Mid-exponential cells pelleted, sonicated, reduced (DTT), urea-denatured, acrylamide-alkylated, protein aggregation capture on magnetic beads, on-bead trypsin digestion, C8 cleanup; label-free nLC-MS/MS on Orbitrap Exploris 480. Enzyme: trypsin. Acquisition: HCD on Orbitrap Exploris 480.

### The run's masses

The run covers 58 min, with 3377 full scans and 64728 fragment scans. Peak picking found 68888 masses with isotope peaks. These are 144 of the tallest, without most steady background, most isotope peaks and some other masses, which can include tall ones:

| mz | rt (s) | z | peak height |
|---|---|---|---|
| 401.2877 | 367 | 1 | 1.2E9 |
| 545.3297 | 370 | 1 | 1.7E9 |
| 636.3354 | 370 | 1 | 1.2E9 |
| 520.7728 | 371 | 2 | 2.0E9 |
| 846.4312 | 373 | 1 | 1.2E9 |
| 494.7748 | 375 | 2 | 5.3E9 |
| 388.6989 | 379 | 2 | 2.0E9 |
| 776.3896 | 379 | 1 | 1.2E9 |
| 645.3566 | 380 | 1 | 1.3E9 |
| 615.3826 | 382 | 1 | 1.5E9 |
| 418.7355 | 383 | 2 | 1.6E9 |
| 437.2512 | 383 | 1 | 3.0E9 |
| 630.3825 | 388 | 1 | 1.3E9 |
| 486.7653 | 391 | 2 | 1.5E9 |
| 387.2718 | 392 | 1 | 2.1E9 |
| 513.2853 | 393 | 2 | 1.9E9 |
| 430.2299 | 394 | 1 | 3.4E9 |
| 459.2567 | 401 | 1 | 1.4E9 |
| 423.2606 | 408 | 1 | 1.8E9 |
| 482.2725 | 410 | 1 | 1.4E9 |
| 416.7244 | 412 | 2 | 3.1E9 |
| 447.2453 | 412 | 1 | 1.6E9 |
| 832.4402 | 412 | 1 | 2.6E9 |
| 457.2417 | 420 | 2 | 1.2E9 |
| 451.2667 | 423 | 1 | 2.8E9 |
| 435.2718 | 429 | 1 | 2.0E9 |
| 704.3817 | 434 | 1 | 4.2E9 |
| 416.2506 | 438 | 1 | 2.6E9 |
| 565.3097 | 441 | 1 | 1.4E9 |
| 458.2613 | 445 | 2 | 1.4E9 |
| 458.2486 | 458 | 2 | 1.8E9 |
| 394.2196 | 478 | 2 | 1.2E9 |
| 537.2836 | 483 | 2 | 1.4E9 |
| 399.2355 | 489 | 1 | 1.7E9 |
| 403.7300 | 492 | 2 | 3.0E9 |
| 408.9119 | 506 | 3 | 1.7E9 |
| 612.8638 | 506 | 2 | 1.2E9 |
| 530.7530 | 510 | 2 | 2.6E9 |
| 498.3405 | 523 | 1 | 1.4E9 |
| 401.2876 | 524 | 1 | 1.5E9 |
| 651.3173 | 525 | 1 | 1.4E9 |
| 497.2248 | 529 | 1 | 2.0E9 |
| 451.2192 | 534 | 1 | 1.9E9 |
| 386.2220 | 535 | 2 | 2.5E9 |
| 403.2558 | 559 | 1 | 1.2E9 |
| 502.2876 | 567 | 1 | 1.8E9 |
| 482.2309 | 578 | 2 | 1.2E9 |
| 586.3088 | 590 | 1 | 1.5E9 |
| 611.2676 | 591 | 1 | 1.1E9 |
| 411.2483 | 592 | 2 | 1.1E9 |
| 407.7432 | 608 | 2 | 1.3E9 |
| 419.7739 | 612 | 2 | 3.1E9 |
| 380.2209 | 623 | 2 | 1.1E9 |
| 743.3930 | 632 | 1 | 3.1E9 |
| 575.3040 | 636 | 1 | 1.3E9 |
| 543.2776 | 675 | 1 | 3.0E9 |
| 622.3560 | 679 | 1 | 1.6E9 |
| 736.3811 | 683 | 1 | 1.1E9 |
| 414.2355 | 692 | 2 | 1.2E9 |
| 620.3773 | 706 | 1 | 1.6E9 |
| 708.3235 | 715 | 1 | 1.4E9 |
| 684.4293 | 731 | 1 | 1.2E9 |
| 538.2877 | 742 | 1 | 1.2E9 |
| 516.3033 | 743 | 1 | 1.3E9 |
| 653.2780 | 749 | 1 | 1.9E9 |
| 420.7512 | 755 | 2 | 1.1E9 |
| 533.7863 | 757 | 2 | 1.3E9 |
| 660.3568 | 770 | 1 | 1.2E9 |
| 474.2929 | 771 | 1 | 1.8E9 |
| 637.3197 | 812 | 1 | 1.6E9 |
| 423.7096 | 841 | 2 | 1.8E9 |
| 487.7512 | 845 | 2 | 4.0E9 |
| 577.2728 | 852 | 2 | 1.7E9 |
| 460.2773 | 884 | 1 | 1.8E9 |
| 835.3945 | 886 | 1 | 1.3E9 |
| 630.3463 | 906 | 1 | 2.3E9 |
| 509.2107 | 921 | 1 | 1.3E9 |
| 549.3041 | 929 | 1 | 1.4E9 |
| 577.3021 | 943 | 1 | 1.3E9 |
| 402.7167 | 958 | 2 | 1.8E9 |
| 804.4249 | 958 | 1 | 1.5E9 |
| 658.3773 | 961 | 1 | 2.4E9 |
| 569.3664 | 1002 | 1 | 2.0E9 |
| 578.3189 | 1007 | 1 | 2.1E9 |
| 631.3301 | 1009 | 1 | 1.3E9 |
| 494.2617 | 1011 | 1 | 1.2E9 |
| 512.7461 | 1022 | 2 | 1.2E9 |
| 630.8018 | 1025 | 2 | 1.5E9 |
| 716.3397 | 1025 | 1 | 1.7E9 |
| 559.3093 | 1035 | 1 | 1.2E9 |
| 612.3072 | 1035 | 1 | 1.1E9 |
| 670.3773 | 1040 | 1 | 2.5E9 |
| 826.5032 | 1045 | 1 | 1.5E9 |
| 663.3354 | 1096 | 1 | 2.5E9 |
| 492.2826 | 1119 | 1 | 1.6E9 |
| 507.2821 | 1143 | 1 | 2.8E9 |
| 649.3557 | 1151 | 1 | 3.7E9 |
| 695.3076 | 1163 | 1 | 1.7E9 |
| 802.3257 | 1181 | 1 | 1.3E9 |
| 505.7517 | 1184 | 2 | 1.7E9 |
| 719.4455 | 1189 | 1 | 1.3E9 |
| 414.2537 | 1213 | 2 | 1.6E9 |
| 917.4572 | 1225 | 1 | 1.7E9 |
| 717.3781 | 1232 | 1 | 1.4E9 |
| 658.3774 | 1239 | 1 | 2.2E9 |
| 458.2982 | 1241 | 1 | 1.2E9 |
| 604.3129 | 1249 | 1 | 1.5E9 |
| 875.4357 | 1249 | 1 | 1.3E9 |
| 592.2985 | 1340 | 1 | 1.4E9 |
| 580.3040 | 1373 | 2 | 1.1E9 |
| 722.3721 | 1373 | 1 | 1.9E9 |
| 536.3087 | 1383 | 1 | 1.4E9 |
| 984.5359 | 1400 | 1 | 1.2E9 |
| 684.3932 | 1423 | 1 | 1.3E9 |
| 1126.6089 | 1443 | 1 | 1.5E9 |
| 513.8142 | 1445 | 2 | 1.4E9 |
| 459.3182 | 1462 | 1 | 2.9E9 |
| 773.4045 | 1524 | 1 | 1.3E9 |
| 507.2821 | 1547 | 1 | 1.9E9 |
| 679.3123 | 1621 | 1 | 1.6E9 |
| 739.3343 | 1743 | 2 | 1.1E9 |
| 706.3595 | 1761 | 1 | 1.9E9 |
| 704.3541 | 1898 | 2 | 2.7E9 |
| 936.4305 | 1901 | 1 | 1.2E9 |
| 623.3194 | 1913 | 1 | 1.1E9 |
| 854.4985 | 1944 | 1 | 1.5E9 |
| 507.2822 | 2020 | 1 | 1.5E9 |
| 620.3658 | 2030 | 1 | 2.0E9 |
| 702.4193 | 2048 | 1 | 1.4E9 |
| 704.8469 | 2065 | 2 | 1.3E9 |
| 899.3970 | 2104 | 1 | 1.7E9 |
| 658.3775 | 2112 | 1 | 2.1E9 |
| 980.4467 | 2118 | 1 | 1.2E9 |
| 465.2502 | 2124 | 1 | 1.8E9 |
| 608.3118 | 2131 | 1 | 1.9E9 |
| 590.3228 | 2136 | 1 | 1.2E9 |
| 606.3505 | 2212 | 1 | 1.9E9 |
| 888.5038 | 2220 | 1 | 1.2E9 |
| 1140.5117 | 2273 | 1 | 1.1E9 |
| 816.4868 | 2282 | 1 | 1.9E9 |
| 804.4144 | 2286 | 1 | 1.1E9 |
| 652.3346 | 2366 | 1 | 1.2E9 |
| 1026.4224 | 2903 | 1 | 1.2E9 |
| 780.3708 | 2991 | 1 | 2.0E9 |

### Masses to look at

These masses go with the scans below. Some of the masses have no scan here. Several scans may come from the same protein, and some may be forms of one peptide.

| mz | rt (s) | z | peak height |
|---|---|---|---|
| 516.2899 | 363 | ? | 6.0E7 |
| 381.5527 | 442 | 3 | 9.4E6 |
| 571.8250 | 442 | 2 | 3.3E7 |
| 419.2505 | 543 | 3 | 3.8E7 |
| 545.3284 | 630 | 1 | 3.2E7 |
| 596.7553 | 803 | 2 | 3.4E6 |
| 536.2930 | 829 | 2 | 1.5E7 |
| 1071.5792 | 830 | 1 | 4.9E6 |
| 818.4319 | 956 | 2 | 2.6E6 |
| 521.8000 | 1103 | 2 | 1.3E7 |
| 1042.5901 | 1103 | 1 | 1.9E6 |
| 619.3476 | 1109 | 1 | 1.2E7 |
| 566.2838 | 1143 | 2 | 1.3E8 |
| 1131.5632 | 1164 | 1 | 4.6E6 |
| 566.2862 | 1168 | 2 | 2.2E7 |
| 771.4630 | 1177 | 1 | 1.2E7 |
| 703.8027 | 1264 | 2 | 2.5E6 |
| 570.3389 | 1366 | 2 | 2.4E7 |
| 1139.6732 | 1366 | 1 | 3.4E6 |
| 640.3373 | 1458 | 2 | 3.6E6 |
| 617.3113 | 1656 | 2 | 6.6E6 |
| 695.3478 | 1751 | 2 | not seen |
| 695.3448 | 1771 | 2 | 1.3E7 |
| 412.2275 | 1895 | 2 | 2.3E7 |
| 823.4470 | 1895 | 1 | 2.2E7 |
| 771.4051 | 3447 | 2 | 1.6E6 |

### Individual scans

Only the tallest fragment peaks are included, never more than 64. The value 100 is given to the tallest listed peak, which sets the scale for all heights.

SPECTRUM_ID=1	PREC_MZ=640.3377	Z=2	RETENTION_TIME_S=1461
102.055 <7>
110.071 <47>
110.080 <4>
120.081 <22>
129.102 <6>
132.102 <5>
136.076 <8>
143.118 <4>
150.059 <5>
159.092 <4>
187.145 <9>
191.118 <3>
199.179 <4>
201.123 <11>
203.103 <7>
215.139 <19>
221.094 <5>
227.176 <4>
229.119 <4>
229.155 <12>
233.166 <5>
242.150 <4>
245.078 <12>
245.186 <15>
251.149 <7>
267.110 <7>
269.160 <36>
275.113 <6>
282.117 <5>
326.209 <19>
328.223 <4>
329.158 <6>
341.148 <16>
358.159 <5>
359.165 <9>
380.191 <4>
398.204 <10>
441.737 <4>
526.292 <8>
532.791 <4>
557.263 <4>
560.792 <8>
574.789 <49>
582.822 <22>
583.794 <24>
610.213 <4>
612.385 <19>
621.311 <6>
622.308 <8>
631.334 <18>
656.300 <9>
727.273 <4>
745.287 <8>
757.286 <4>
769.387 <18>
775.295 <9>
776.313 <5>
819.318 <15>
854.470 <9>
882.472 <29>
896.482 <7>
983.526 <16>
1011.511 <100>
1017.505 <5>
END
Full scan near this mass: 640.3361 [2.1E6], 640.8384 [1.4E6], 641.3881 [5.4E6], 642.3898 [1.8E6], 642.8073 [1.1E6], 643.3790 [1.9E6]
Shortlist:
* DGRPTEIIEHL - firm
From: FecR family protein (SAMN02745219_00178, A0A1M6AKB5, Desulfofundulus thermosubterraneus)
Fragment annotation: immonium E 102.055, immonium H 110.071, y1 132.102, internal II-28 199.179, internal II 227.176, y2-18 251.149, internal EH 267.110, y2 269.160, b3 329.158, y3-18 380.191, y3 398.204, b8^2 441.737, b10^2 574.789, y10^2 582.822, p-18^2 631.334, b6 656.300, b7 769.387, y7 854.470, b8 882.472, b9 1011.511

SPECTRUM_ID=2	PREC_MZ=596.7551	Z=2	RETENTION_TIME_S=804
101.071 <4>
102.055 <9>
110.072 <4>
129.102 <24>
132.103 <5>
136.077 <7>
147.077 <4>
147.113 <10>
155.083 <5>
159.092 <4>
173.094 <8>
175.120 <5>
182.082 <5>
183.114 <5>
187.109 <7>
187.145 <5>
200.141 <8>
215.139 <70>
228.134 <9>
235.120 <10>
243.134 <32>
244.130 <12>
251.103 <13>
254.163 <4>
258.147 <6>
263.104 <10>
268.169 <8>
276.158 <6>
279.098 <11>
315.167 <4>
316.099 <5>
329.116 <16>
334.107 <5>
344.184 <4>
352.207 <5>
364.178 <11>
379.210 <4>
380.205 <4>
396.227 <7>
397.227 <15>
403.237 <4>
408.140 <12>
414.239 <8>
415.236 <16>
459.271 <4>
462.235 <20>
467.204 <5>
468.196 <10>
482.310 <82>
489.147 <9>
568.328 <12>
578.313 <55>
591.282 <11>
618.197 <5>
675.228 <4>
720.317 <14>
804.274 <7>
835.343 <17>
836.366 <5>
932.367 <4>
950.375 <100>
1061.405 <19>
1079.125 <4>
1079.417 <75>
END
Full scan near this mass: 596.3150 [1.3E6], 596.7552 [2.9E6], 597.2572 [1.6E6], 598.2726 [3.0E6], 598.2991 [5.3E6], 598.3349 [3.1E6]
Shortlist:
* IEDDEEWEK - firm
From: UPF0473 protein SAMN02745219_02278 (SAMN02745219_02278, A0A1M6ICS9, Desulfofundulus thermosubterraneus)
Fragment annotation: immonium E 102.055, y1-18 129.102, y1 147.113, immonium W 159.092, a2 215.139, b2 243.134, y2-18 258.147, y2 276.158, y3 462.235, internal EDDE 489.147, y4 591.282, y5 720.317, y6 835.343, y7-18 932.367, y7 950.375, y8-18 1061.405, y8 1079.417

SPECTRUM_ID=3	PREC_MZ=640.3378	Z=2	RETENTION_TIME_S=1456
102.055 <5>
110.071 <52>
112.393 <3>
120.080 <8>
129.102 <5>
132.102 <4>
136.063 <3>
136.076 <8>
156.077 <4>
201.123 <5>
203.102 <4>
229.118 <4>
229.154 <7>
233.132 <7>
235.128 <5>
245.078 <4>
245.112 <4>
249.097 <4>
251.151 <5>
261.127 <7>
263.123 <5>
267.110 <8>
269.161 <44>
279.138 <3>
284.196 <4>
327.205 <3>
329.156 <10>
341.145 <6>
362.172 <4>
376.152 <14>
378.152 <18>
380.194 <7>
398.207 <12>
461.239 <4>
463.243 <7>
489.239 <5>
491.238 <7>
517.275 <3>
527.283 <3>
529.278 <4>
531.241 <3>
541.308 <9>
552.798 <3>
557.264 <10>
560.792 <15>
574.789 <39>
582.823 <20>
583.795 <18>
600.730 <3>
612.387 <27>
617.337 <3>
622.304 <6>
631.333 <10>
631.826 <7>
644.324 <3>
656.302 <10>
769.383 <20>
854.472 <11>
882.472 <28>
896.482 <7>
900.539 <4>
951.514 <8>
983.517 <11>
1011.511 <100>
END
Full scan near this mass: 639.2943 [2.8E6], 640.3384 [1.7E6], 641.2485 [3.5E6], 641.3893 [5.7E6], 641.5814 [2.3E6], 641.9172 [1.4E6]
Same precursor as scan 1 and at about the same time. Shared peaks include scan 1's b8, b9, b10^2, y1, y2, y3, y7 and y10^2.
Shortlist:
* DGRPTEIIEHL - firm
From: FecR family protein (SAMN02745219_00178, A0A1M6AKB5, Desulfofundulus thermosubterraneus)
Fragment annotation: immonium E 102.055, immonium H 110.071, y1 132.102, internal EH-18 249.097, y2-18 251.151, internal EH 267.110, y2 269.161, b3 329.156, y3-18 380.194, y3 398.207, b10^2 574.789, y10^2 582.823, p-18^2 631.333, p-17^2 631.826, b6 656.302, b7 769.383, y7 854.472, b8 882.472, y8 951.514, a9 983.517, b9 1011.511

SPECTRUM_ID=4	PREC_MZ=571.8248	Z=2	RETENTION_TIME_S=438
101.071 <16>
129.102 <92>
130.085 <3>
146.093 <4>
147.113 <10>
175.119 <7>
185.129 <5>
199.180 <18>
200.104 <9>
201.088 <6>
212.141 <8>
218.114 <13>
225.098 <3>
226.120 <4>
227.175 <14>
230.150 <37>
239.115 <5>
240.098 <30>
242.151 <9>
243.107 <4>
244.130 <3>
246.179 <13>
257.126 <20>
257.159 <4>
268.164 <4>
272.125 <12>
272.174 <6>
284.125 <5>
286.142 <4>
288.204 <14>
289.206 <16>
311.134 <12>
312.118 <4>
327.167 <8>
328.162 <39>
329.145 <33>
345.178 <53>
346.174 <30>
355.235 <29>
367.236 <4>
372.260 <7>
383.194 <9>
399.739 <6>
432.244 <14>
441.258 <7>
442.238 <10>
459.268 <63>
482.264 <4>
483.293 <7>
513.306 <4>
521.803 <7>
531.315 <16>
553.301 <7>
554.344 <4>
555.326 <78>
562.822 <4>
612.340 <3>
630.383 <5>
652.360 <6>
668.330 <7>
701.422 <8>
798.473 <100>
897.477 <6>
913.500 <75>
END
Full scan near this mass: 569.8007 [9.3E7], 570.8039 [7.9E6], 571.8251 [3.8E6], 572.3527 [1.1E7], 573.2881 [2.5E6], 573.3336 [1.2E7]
Shortlist:
* TKDPAVVGEVK - firm
From: NADH-quinone oxidoreductase subunit B (nuoB, A0A1M6KVK7, Desulfofundulus thermosubterraneus)
Fragment annotation: y1-18 129.102, y1-17 130.085, y1 147.113, b2-18 212.141, b2 230.150, y2 246.179, y5-18^2 257.159, internal PAV 268.164, internal DPA 284.125, internal VGE 286.142, b3-18 327.167, b3 345.178, internal PAVV 367.236, internal DPAV 383.194, y8^2 399.739, y4 432.244, y5-18 513.306, y5 531.315, internal PAVVGE 553.301, p-18^2 562.822, b6 612.340, y6 630.383, y7 701.422, y8 798.473, b9 897.477, y9 913.500

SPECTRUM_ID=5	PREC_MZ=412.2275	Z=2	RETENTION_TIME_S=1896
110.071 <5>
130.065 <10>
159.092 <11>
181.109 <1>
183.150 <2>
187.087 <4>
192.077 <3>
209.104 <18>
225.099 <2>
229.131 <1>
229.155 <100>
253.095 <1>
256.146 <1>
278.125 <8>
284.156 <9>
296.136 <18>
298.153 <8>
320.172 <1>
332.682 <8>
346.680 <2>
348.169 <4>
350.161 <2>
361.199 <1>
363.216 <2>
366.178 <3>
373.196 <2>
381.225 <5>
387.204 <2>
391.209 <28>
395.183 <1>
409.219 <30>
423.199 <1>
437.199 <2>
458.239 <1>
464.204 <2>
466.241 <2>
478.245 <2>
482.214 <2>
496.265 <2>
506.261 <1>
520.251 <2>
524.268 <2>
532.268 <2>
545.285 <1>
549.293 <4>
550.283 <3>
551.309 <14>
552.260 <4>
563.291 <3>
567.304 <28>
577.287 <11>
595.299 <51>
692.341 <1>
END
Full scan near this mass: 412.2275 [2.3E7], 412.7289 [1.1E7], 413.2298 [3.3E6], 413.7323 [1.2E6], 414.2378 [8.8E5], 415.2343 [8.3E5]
Shortlist:
* AHSLWPL - good
From: NADH-quinone oxidoreductase subunit B (nuoB, A0A1M6KVK7, Desulfofundulus thermosubterraneus)
Fragment annotation: immonium H 110.071, immonium W 159.092, a2 181.109, b2 209.104, internal HS 225.099, y2 229.155, b3-18 278.125, b3 296.136, b5^2 298.153, b6^2 346.680, a4 381.225, internal SLW 387.204, b4-18 391.209, b4 409.219, a5 567.304, b5-18 577.287, b5 595.299

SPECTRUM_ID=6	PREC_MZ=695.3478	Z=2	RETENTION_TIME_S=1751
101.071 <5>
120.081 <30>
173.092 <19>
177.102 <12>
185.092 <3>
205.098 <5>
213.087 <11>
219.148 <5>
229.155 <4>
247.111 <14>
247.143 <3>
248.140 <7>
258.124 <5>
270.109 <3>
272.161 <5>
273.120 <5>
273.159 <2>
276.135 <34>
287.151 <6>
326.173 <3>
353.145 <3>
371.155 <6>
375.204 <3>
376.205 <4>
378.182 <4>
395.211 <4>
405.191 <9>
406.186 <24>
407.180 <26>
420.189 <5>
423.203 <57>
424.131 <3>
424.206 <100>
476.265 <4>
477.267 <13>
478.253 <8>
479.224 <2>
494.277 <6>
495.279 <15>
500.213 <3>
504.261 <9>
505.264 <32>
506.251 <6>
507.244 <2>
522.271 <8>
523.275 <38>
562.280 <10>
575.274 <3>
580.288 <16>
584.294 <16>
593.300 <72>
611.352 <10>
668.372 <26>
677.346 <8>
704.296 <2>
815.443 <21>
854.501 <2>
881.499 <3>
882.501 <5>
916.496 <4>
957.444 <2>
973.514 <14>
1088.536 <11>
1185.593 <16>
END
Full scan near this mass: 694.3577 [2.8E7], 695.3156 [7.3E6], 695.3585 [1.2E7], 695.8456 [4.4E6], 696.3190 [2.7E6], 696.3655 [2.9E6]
Shortlist:
* GFPDGTFGPERPL - firm
From: FecR family protein (SAMN02745219_00178, A0A1M6AKB5, Desulfofundulus thermosubterraneus)
Fragment annotation: immonium F 120.081, a2 177.102, b2 205.098, y2 229.155, internal PDG 270.109, internal PDGT 371.155, y9-18^2 478.253, y11-18^2 584.294, y11^2 593.300, y5 611.352, y6 668.372, y7 815.443, y8 916.496, y9 973.514, y10 1088.536, y11 1185.593

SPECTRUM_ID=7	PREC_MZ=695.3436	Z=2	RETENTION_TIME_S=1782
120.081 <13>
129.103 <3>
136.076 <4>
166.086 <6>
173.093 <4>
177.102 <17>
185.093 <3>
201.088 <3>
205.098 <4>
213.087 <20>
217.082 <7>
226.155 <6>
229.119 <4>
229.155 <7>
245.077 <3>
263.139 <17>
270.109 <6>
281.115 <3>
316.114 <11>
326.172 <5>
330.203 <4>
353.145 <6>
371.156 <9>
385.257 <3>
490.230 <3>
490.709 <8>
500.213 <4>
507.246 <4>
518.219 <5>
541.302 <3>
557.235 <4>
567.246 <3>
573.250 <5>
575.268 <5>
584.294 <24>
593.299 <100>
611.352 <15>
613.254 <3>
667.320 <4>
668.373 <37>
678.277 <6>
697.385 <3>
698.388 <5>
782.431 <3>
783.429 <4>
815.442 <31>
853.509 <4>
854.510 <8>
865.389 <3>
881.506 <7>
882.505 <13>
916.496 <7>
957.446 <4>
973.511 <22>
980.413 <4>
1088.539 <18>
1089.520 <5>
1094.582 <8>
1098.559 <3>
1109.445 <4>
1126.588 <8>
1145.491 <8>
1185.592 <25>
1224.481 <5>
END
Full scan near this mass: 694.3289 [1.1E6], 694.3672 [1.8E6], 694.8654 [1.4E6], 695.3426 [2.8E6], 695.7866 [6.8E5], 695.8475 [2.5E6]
Same precursor as scan 6. The peaks in common include scan 6's y5, y6, y7, y8, y9, y10, y11 and y11^2.
Shortlist:
* GFPDGTFGPERPL - firm
From: FecR family protein (SAMN02745219_00178, A0A1M6AKB5, Desulfofundulus thermosubterraneus)
Fragment annotation: immonium F 120.081, a2 177.102, internal PD-28 185.093, b2 205.098, internal PD 213.087, y2 229.155, internal PDG 270.109, internal PDGT 371.156, y3 385.257, b6-18 557.235, y11-18^2 584.294, y11^2 593.299, y5 611.352, y6 668.373, y7 815.442, y8 916.496, y9 973.511, y10 1088.539, y11 1185.592

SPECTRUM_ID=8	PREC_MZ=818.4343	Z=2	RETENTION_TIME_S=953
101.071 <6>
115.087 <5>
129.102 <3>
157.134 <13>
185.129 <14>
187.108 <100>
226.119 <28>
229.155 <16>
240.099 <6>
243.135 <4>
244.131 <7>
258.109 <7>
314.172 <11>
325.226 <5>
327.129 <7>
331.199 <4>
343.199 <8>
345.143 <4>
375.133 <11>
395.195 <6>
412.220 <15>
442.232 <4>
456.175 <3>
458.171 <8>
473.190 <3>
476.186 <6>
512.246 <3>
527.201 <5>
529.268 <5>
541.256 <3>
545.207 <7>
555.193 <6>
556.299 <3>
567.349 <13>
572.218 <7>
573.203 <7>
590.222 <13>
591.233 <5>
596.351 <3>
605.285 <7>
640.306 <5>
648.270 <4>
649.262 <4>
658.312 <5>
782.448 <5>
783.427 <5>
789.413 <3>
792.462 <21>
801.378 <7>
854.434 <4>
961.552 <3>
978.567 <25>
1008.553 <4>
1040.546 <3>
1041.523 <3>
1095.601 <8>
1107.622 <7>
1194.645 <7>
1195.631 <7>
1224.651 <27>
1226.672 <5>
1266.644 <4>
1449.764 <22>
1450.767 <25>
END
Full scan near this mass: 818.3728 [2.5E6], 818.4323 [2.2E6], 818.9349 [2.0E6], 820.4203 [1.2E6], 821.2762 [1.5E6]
Shortlist:
* AIEQSEPVKIEPQPA - firm
From: FecR family protein (SAMN02745219_00178, A0A1M6AKB5, Desulfofundulus thermosubterraneus)
Fragment annotation: immonium Q 101.071, a2 157.134, b2 185.129, y2 187.108, internal PQ 226.119, internal EQ-18 240.099, internal IE 243.135, internal EQ 258.109, b3 314.172, internal PVK 325.226, internal EQS-18 327.129, internal EQS 345.143, y4-17 395.195, y4 412.220, b4 442.232, b5 529.268, y5 541.256, internal PVKIE 567.349, b6-18 640.306, b6 658.312, y7 782.448, b8 854.434, y9-17 961.552, y9 978.567, b10 1095.601, y10 1107.622, y11 1194.645, b11 1224.651, b13 1449.764, b13 iso1 1450.767

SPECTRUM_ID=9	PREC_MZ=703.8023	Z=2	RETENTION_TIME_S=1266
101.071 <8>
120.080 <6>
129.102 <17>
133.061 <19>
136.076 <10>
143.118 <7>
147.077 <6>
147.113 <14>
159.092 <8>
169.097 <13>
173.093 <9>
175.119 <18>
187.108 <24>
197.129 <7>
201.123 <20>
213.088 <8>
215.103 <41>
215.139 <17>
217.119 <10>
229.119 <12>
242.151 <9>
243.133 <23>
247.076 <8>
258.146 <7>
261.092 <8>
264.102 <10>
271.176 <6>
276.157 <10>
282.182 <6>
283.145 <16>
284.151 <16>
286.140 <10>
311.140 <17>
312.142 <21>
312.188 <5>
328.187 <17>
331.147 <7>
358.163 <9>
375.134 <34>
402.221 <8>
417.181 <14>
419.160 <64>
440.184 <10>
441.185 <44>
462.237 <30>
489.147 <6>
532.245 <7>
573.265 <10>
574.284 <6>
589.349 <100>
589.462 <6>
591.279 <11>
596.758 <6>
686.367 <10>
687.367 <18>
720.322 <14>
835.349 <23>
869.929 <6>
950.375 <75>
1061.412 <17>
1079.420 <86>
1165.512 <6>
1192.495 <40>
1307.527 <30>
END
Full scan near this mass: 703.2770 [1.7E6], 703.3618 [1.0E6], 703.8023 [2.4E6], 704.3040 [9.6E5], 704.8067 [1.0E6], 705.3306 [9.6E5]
Compared with scan 2, the neutral mass is about 214.09 Da heavier. Recurring here: that scan's y1, y2, y3, y4, y5, y6, y7 and y8.
Shortlist:
* VDIEDDEEWEK - firm
From: UPF0473 protein SAMN02745219_02278 (SAMN02745219_02278, A0A1M6ICS9, Desulfofundulus thermosubterraneus)
Fragment annotation: y1-18 129.102, y1 147.113, immonium W 159.092, a2 187.108, b2 215.103, y2-18 258.146, y2 276.157, b3 328.187, internal DIE 358.163, y3 462.237, internal EDDE 489.147, y4-18 573.265, y4 591.279, y9^2 596.758, y5 720.322, y6 835.349, y7 950.375, y8-18 1061.412, y8 1079.420, y9 1192.495, y10 1307.527

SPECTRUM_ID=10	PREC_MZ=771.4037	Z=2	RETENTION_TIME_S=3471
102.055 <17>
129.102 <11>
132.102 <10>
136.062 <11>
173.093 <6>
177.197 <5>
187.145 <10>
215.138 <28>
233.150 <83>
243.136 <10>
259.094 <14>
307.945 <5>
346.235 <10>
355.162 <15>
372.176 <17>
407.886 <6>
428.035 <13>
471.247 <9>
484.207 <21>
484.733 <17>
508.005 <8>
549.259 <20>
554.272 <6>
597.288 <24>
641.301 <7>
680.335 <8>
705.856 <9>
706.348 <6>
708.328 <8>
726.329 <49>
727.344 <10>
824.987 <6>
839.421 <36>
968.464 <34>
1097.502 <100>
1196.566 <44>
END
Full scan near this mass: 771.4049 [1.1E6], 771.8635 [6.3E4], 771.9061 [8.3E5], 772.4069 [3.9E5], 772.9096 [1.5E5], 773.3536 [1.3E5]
Shortlist:
* PEQELELEEVITL - firm
From: UPF0473 protein SAMN02745219_02278 (SAMN02745219_02278, A0A1M6ICS9, Desulfofundulus thermosubterraneus)
Fragment annotation: immonium E 102.055, y1 132.102, y2-18 215.138, y2 233.150, internal EL 243.136, internal EE 259.094, y3 346.235, b3 355.162, internal ELE 372.176, internal LEEV 471.247, b4 484.207, b5 597.288, b6-18 708.328, b6 726.329, b7 839.421, b8 968.464, b9 1097.502, b10 1196.566

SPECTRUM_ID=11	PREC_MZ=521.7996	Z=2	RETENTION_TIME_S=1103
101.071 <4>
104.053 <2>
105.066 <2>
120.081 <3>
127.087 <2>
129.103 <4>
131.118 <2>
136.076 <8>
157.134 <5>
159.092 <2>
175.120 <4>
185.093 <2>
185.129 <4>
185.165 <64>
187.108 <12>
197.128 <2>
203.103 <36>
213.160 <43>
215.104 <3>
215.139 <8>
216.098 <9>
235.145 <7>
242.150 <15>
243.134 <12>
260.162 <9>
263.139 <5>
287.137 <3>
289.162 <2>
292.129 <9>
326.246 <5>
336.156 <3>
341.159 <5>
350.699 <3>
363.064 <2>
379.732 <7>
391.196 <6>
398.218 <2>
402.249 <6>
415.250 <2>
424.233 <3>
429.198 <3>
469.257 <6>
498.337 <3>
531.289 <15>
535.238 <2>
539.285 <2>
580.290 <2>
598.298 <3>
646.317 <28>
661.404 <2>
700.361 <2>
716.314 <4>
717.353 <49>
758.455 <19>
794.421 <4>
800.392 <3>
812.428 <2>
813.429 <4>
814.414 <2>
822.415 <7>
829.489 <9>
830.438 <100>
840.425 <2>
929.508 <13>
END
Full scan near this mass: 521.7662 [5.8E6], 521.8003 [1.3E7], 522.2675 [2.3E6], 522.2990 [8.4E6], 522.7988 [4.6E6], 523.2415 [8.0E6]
Shortlist:
* IVLADEINR - firm
From: MoxR-like ATPase (SAMN02745219_00196, A0A1M6ALU6, Desulfofundulus thermosubterraneus)
Fragment annotation: internal LA-28 157.134, y1 175.120, internal LA 185.129, a2 185.165, b2 213.160, internal EI-28 215.139, internal EI 243.134, y2 289.162, b3 326.246, y3 402.249, internal LADE 429.198, y4 531.289, y5 646.317, y6 717.353, y7-18 812.428, y7 830.438, y8 929.508

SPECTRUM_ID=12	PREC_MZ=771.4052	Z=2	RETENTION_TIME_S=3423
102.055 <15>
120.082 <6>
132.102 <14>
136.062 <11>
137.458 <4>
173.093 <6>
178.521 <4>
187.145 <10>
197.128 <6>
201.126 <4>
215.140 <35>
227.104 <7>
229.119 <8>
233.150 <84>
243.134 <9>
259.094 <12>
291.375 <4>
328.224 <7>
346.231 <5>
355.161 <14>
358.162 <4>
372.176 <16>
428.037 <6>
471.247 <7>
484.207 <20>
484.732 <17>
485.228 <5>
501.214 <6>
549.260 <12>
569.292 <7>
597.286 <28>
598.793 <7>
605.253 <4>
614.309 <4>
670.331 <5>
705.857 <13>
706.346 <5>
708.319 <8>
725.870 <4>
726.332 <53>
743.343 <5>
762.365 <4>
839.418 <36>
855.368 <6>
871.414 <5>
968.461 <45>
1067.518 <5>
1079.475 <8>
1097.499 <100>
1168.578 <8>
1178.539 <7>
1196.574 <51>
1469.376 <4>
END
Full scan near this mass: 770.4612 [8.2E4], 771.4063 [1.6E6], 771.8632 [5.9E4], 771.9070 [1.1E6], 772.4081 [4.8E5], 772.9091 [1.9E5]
Same precursor as scan 10. Shared peaks include that scan's b6, b7, b8, b9, b10, y1, y2 and y3.
Shortlist:
* PEQELELEEVITL - firm
From: UPF0473 protein SAMN02745219_02278 (SAMN02745219_02278, A0A1M6ICS9, Desulfofundulus thermosubterraneus)
Fragment annotation: immonium E 102.055, y1 132.102, internal EV-28 201.126, y2-18 215.140, b2 227.104, internal EV 229.119, y2 233.150, internal EL 243.134, internal EE 259.094, y3-18 328.224, y3 346.231, b3 355.161, internal EEV 358.162, internal ELE 372.176, internal LEEV 471.247, b4 484.207, a5 569.292, b5 597.286, b6-18 708.319, b6 726.332, b7 839.418, b8 968.461, b9 1097.499, a10 1168.578, b10 1196.574

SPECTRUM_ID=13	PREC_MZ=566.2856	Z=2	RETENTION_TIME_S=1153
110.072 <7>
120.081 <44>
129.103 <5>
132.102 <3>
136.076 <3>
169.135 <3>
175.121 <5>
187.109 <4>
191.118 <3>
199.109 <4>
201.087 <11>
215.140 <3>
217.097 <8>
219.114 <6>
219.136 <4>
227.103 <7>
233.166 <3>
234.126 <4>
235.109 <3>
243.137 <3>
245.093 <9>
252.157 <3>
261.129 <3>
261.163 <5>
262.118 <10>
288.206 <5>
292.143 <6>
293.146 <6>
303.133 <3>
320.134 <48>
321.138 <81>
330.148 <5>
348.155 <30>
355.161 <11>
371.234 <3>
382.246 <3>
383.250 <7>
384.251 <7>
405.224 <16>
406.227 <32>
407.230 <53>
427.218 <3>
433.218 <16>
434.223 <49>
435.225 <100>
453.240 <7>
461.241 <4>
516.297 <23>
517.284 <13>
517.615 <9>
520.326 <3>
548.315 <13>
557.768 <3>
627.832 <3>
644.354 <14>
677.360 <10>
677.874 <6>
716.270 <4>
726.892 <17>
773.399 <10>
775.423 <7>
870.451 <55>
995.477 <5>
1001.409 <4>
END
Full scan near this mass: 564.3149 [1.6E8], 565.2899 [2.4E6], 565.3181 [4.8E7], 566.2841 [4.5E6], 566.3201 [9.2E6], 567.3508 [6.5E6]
Shortlist:
* FNPEQPMLR - firm
From: FecR family protein (SAMN02745219_00178, A0A1M6AKB5, Desulfofundulus thermosubterraneus)
Fragment annotation: immonium F 120.081, y1 175.121, a2 234.126, b2-17 245.093, b2 262.118, y2 288.206, internal PEQ 355.161, y7-17^2 427.218, y4 516.297, p-17^2 557.768, y5 644.354, y6 773.399, y7 870.451

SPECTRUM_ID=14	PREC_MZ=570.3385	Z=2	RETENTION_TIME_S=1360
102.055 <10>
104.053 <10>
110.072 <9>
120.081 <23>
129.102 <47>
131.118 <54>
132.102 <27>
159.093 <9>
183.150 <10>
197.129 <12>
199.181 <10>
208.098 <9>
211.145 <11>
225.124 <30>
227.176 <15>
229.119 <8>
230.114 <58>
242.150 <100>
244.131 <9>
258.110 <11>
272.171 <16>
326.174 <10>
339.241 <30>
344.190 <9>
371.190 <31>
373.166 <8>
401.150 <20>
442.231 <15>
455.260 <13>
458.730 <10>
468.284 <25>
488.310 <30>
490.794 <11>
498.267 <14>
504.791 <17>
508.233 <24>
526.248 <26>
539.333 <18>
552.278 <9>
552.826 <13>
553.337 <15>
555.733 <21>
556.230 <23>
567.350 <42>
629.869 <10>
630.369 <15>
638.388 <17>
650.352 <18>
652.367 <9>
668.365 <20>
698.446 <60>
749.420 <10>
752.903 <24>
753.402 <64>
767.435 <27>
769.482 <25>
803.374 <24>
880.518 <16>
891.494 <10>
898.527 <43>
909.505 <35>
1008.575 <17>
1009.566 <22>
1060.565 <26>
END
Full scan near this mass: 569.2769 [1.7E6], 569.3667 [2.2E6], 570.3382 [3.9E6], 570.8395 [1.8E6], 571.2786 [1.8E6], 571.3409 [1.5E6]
Shortlist:
* LQEAPIKEVL - firm
From: Ribose-phosphate pyrophosphokinase (prs, A0A1M6CUL5, Desulfofundulus thermosubterraneus)
Fragment annotation: immonium E 102.055, y1 132.102, b2-17 225.124, b2 242.150, internal PIK 339.241, b3 371.190, b4 442.231, b8^2 455.260, internal PIKE 468.284, y4 488.310, b9^2 504.791, internal PIKEV 567.350, b6 652.367, y6 698.446, y7 769.482, y8-18 880.518, b8-18 891.494, y8 898.527, b8 909.505, b9 1008.575, y9-17 1009.566

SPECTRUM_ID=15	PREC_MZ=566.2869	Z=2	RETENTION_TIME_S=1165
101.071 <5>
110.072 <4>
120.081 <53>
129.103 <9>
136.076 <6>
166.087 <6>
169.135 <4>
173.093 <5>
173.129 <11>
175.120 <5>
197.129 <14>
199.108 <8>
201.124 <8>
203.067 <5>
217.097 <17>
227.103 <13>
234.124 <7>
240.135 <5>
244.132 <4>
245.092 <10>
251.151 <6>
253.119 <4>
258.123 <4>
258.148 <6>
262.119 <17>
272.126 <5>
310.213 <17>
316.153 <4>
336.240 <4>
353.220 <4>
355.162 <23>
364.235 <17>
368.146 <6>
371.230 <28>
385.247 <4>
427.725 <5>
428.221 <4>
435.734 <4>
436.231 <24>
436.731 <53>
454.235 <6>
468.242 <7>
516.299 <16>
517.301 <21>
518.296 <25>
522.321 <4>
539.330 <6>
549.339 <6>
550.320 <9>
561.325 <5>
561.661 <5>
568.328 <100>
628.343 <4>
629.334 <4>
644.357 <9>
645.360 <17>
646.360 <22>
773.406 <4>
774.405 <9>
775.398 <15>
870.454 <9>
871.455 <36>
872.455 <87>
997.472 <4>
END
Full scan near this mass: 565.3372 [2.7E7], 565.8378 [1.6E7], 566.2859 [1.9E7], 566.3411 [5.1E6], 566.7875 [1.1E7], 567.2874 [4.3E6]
Same precursor as scan 13 and at about the same time. Recurring here: scan 13's b2, y1, y4, y5, y6 and y7.
Shortlist:
* FNPEQPMLR - firm
From: FecR family protein (SAMN02745219_00178, A0A1M6AKB5, Desulfofundulus thermosubterraneus)
Fragment annotation: immonium Q 101.071, immonium F 120.081, y1 175.120, a2 234.124, b2-17 245.092, b2 262.119, y7^2 435.734, y4 516.299, y5 644.357, y6 773.406, y7 870.454

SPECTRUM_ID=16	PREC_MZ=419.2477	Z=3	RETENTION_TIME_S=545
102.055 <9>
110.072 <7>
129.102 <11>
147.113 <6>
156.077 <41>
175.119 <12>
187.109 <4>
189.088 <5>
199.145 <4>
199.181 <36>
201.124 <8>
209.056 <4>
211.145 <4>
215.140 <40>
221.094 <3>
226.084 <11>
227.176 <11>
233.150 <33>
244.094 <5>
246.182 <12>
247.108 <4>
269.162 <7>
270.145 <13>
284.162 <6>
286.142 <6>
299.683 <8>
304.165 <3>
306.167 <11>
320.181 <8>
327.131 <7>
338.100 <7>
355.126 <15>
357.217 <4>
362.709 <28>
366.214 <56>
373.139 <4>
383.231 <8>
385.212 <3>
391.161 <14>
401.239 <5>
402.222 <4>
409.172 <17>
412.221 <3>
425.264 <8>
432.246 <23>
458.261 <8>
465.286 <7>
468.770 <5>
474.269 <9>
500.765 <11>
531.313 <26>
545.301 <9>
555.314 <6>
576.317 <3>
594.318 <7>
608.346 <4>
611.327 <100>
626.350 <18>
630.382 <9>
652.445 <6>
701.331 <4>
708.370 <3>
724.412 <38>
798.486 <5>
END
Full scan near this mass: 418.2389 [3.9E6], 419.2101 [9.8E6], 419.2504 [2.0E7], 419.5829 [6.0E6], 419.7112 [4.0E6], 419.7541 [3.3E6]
Relative to scan 4, this peptide measures about 113.09 Da heavier. Recurring here: scan 4's y1, y2, y4, y5 and y6. Moved by the same mass: that scan's b3 to 458.261 (b4 here).
Shortlist:
* LTKDPAVVGEVK - firm
From: NADH-quinone oxidoreductase subunit B (nuoB, A0A1M6KVK7, Desulfofundulus thermosubterraneus)
Fragment annotation: immonium E 102.055, y1-18 129.102, y1 147.113, b2 215.140, y2 246.182, y3-18 357.217, y4 432.246, b4 458.261, y5 531.313, b5 555.314, b6-18 608.346, b6 626.350, y6 630.382

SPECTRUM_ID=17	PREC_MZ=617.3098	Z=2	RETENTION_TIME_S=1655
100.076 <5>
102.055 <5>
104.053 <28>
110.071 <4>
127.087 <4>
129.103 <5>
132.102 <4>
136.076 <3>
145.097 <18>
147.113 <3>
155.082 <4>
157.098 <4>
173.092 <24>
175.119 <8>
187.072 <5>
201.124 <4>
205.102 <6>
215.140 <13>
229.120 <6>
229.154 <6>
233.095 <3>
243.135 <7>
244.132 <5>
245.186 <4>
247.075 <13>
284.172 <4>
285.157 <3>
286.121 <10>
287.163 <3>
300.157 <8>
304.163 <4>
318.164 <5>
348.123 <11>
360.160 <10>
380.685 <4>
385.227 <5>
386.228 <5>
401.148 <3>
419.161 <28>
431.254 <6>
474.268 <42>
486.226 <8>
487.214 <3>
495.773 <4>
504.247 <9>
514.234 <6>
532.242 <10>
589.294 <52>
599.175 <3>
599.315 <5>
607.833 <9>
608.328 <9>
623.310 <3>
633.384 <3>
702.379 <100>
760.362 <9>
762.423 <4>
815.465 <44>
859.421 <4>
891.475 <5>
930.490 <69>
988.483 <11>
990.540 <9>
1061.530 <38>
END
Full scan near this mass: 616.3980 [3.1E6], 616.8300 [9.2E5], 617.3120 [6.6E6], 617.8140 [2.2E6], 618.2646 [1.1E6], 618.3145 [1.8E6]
Shortlist:
* ATMDIIDGIER - firm
From: Dihydroorotate dehydrogenase (pyrD, A0A1M6BSI0, Desulfofundulus thermosubterraneus)
Fragment annotation: immonium E 102.055, immonium M 104.053, a2 145.097, b2-18 155.082, b2 173.092, y1 175.119, internal DI-28 201.124, internal TM-28 205.102, internal IE-28 215.140, internal DI 229.120, internal TM 233.095, internal IE 243.135, internal MD 247.075, b3-18 286.121, internal GIE 300.157, y2 304.163, internal TMD 348.123, internal MDI 360.160, b4-18 401.148, b4 419.161, y4 474.268, a5 504.247, b5-18 514.234, b5 532.242, y5 589.294, y6 702.379, b7 760.362, y7 815.465, y8 930.490, y9 1061.530

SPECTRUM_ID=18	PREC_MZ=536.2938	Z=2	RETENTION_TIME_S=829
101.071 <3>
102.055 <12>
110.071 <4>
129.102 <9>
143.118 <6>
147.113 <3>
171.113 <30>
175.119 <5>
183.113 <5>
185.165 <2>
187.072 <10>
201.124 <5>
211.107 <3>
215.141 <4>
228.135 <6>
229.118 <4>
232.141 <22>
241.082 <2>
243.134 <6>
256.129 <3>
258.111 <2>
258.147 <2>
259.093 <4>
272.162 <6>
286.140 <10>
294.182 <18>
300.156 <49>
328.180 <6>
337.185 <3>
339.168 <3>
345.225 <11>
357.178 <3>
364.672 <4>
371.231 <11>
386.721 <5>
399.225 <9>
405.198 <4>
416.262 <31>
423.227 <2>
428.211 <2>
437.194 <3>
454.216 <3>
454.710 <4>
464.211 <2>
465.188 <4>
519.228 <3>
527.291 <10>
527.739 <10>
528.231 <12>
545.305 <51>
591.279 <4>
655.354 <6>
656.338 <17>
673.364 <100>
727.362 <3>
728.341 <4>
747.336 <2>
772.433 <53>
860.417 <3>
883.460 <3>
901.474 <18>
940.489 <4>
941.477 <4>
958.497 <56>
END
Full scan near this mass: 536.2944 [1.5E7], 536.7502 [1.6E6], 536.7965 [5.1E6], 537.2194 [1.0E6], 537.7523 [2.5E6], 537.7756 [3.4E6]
Shortlist:
* LGEVQEAIGR - firm
From: MoxR-like ATPase (SAMN02745219_00196, A0A1M6ALU6, Desulfofundulus thermosubterraneus)
Fragment annotation: immonium Q 101.071, immonium E 102.055, a2 143.118, b2 171.113, y1 175.119, internal GE 187.072, internal EV-28 201.124, internal EV-18 211.107, internal VQ 228.135, internal EV 229.118, y2 232.141, internal QE 258.111, a3 272.162, internal GEV 286.140, b3 300.156, y6-18^2 328.180, y6^2 337.185, internal EVQ-18 339.168, y3 345.225, internal EVQ 357.178, a4 371.231, y7^2 386.721, b4 399.225, y4 416.262, internal VQEA 428.211, y5 545.305, y6-18 655.354, y6 673.364, b7 727.362, y7 772.433, y8-18 883.460, y8 901.474, y9-18 940.489, y9-17 941.477, y9 958.497

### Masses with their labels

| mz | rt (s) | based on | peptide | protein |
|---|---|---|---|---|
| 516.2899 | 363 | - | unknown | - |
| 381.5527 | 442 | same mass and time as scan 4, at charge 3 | TKDPAVVGEVK | nuoB |
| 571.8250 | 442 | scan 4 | TKDPAVVGEVK | nuoB |
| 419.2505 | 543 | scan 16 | LTKDPAVVGEVK | nuoB |
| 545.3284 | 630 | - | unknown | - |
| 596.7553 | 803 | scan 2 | IEDDEEWEK | UPF0473 protein SAMN02745219_02278 (A0A1M6ICS9) |
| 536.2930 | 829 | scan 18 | LGEVQEAIGR | MoxR-like ATPase (A0A1M6ALU6) |
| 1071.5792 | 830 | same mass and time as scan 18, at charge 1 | LGEVQEAIGR | MoxR-like ATPase (A0A1M6ALU6) |
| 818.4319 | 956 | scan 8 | AIEQSEPVKIEPQPA | FecR family protein (A0A1M6AKB5) |
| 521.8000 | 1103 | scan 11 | IVLADEINR | MoxR-like ATPase (A0A1M6ALU6) |
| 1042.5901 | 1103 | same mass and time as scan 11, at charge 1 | IVLADEINR | MoxR-like ATPase (A0A1M6ALU6) |
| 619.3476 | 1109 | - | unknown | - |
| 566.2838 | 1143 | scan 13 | FNPEQPMLR | FecR family protein (A0A1M6AKB5) |
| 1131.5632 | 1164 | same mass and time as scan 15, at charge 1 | FNPEQPMLR | FecR family protein (A0A1M6AKB5) |
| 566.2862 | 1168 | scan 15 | FNPEQPMLR | FecR family protein (A0A1M6AKB5) |
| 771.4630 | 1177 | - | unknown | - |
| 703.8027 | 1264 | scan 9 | VDIEDDEEWEK | UPF0473 protein SAMN02745219_02278 (A0A1M6ICS9) |
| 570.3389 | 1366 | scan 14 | LQEAPIKEVL | prs |
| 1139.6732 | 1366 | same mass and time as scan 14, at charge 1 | LQEAPIKEVL | prs |
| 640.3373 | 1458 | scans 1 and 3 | DGRPTEIIEHL | FecR family protein (A0A1M6AKB5) |
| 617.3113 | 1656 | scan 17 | ATMDIIDGIER | pyrD |
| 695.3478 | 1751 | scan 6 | GFPDGTFGPERPL | FecR family protein (A0A1M6AKB5) |
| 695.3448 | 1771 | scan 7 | GFPDGTFGPERPL | FecR family protein (A0A1M6AKB5) |
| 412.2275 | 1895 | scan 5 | AHSLWPL | nuoB |
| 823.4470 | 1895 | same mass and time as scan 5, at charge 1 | AHSLWPL | nuoB |
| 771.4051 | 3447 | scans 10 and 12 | PEQELELEEVITL | UPF0473 protein SAMN02745219_02278 (A0A1M6ICS9) |

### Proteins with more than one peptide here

- Scans 1, 3, 6, 7, 8, 13 and 15: 4 peptides of FecR family protein (SAMN02745219_00178, A0A1M6AKB5, Desulfofundulus thermosubterraneus). These scans cover residues 72-84, 199-207, 303-313 and 472-486 of its 886 residues.
- Scans 2, 9, 10 and 12: 3 peptides of UPF0473 protein SAMN02745219_02278 (SAMN02745219_02278, A0A1M6ICS9, Desulfofundulus thermosubterraneus). These scans cover residues 2-14 and 74-84 of its 98 residues.
- Scans 4, 5 and 16: 3 peptides of NADH-quinone oxidoreductase subunit B (nuoB, A0A1M6KVK7, Desulfofundulus thermosubterraneus). These scans cover residues 13-24 and 41-47 of its 179 residues.
- Scans 11 and 18: 2 peptides of MoxR-like ATPase (SAMN02745219_00196, A0A1M6ALU6, Desulfofundulus thermosubterraneus). These scans cover residues 39-48 and 135-143 of its 352 residues.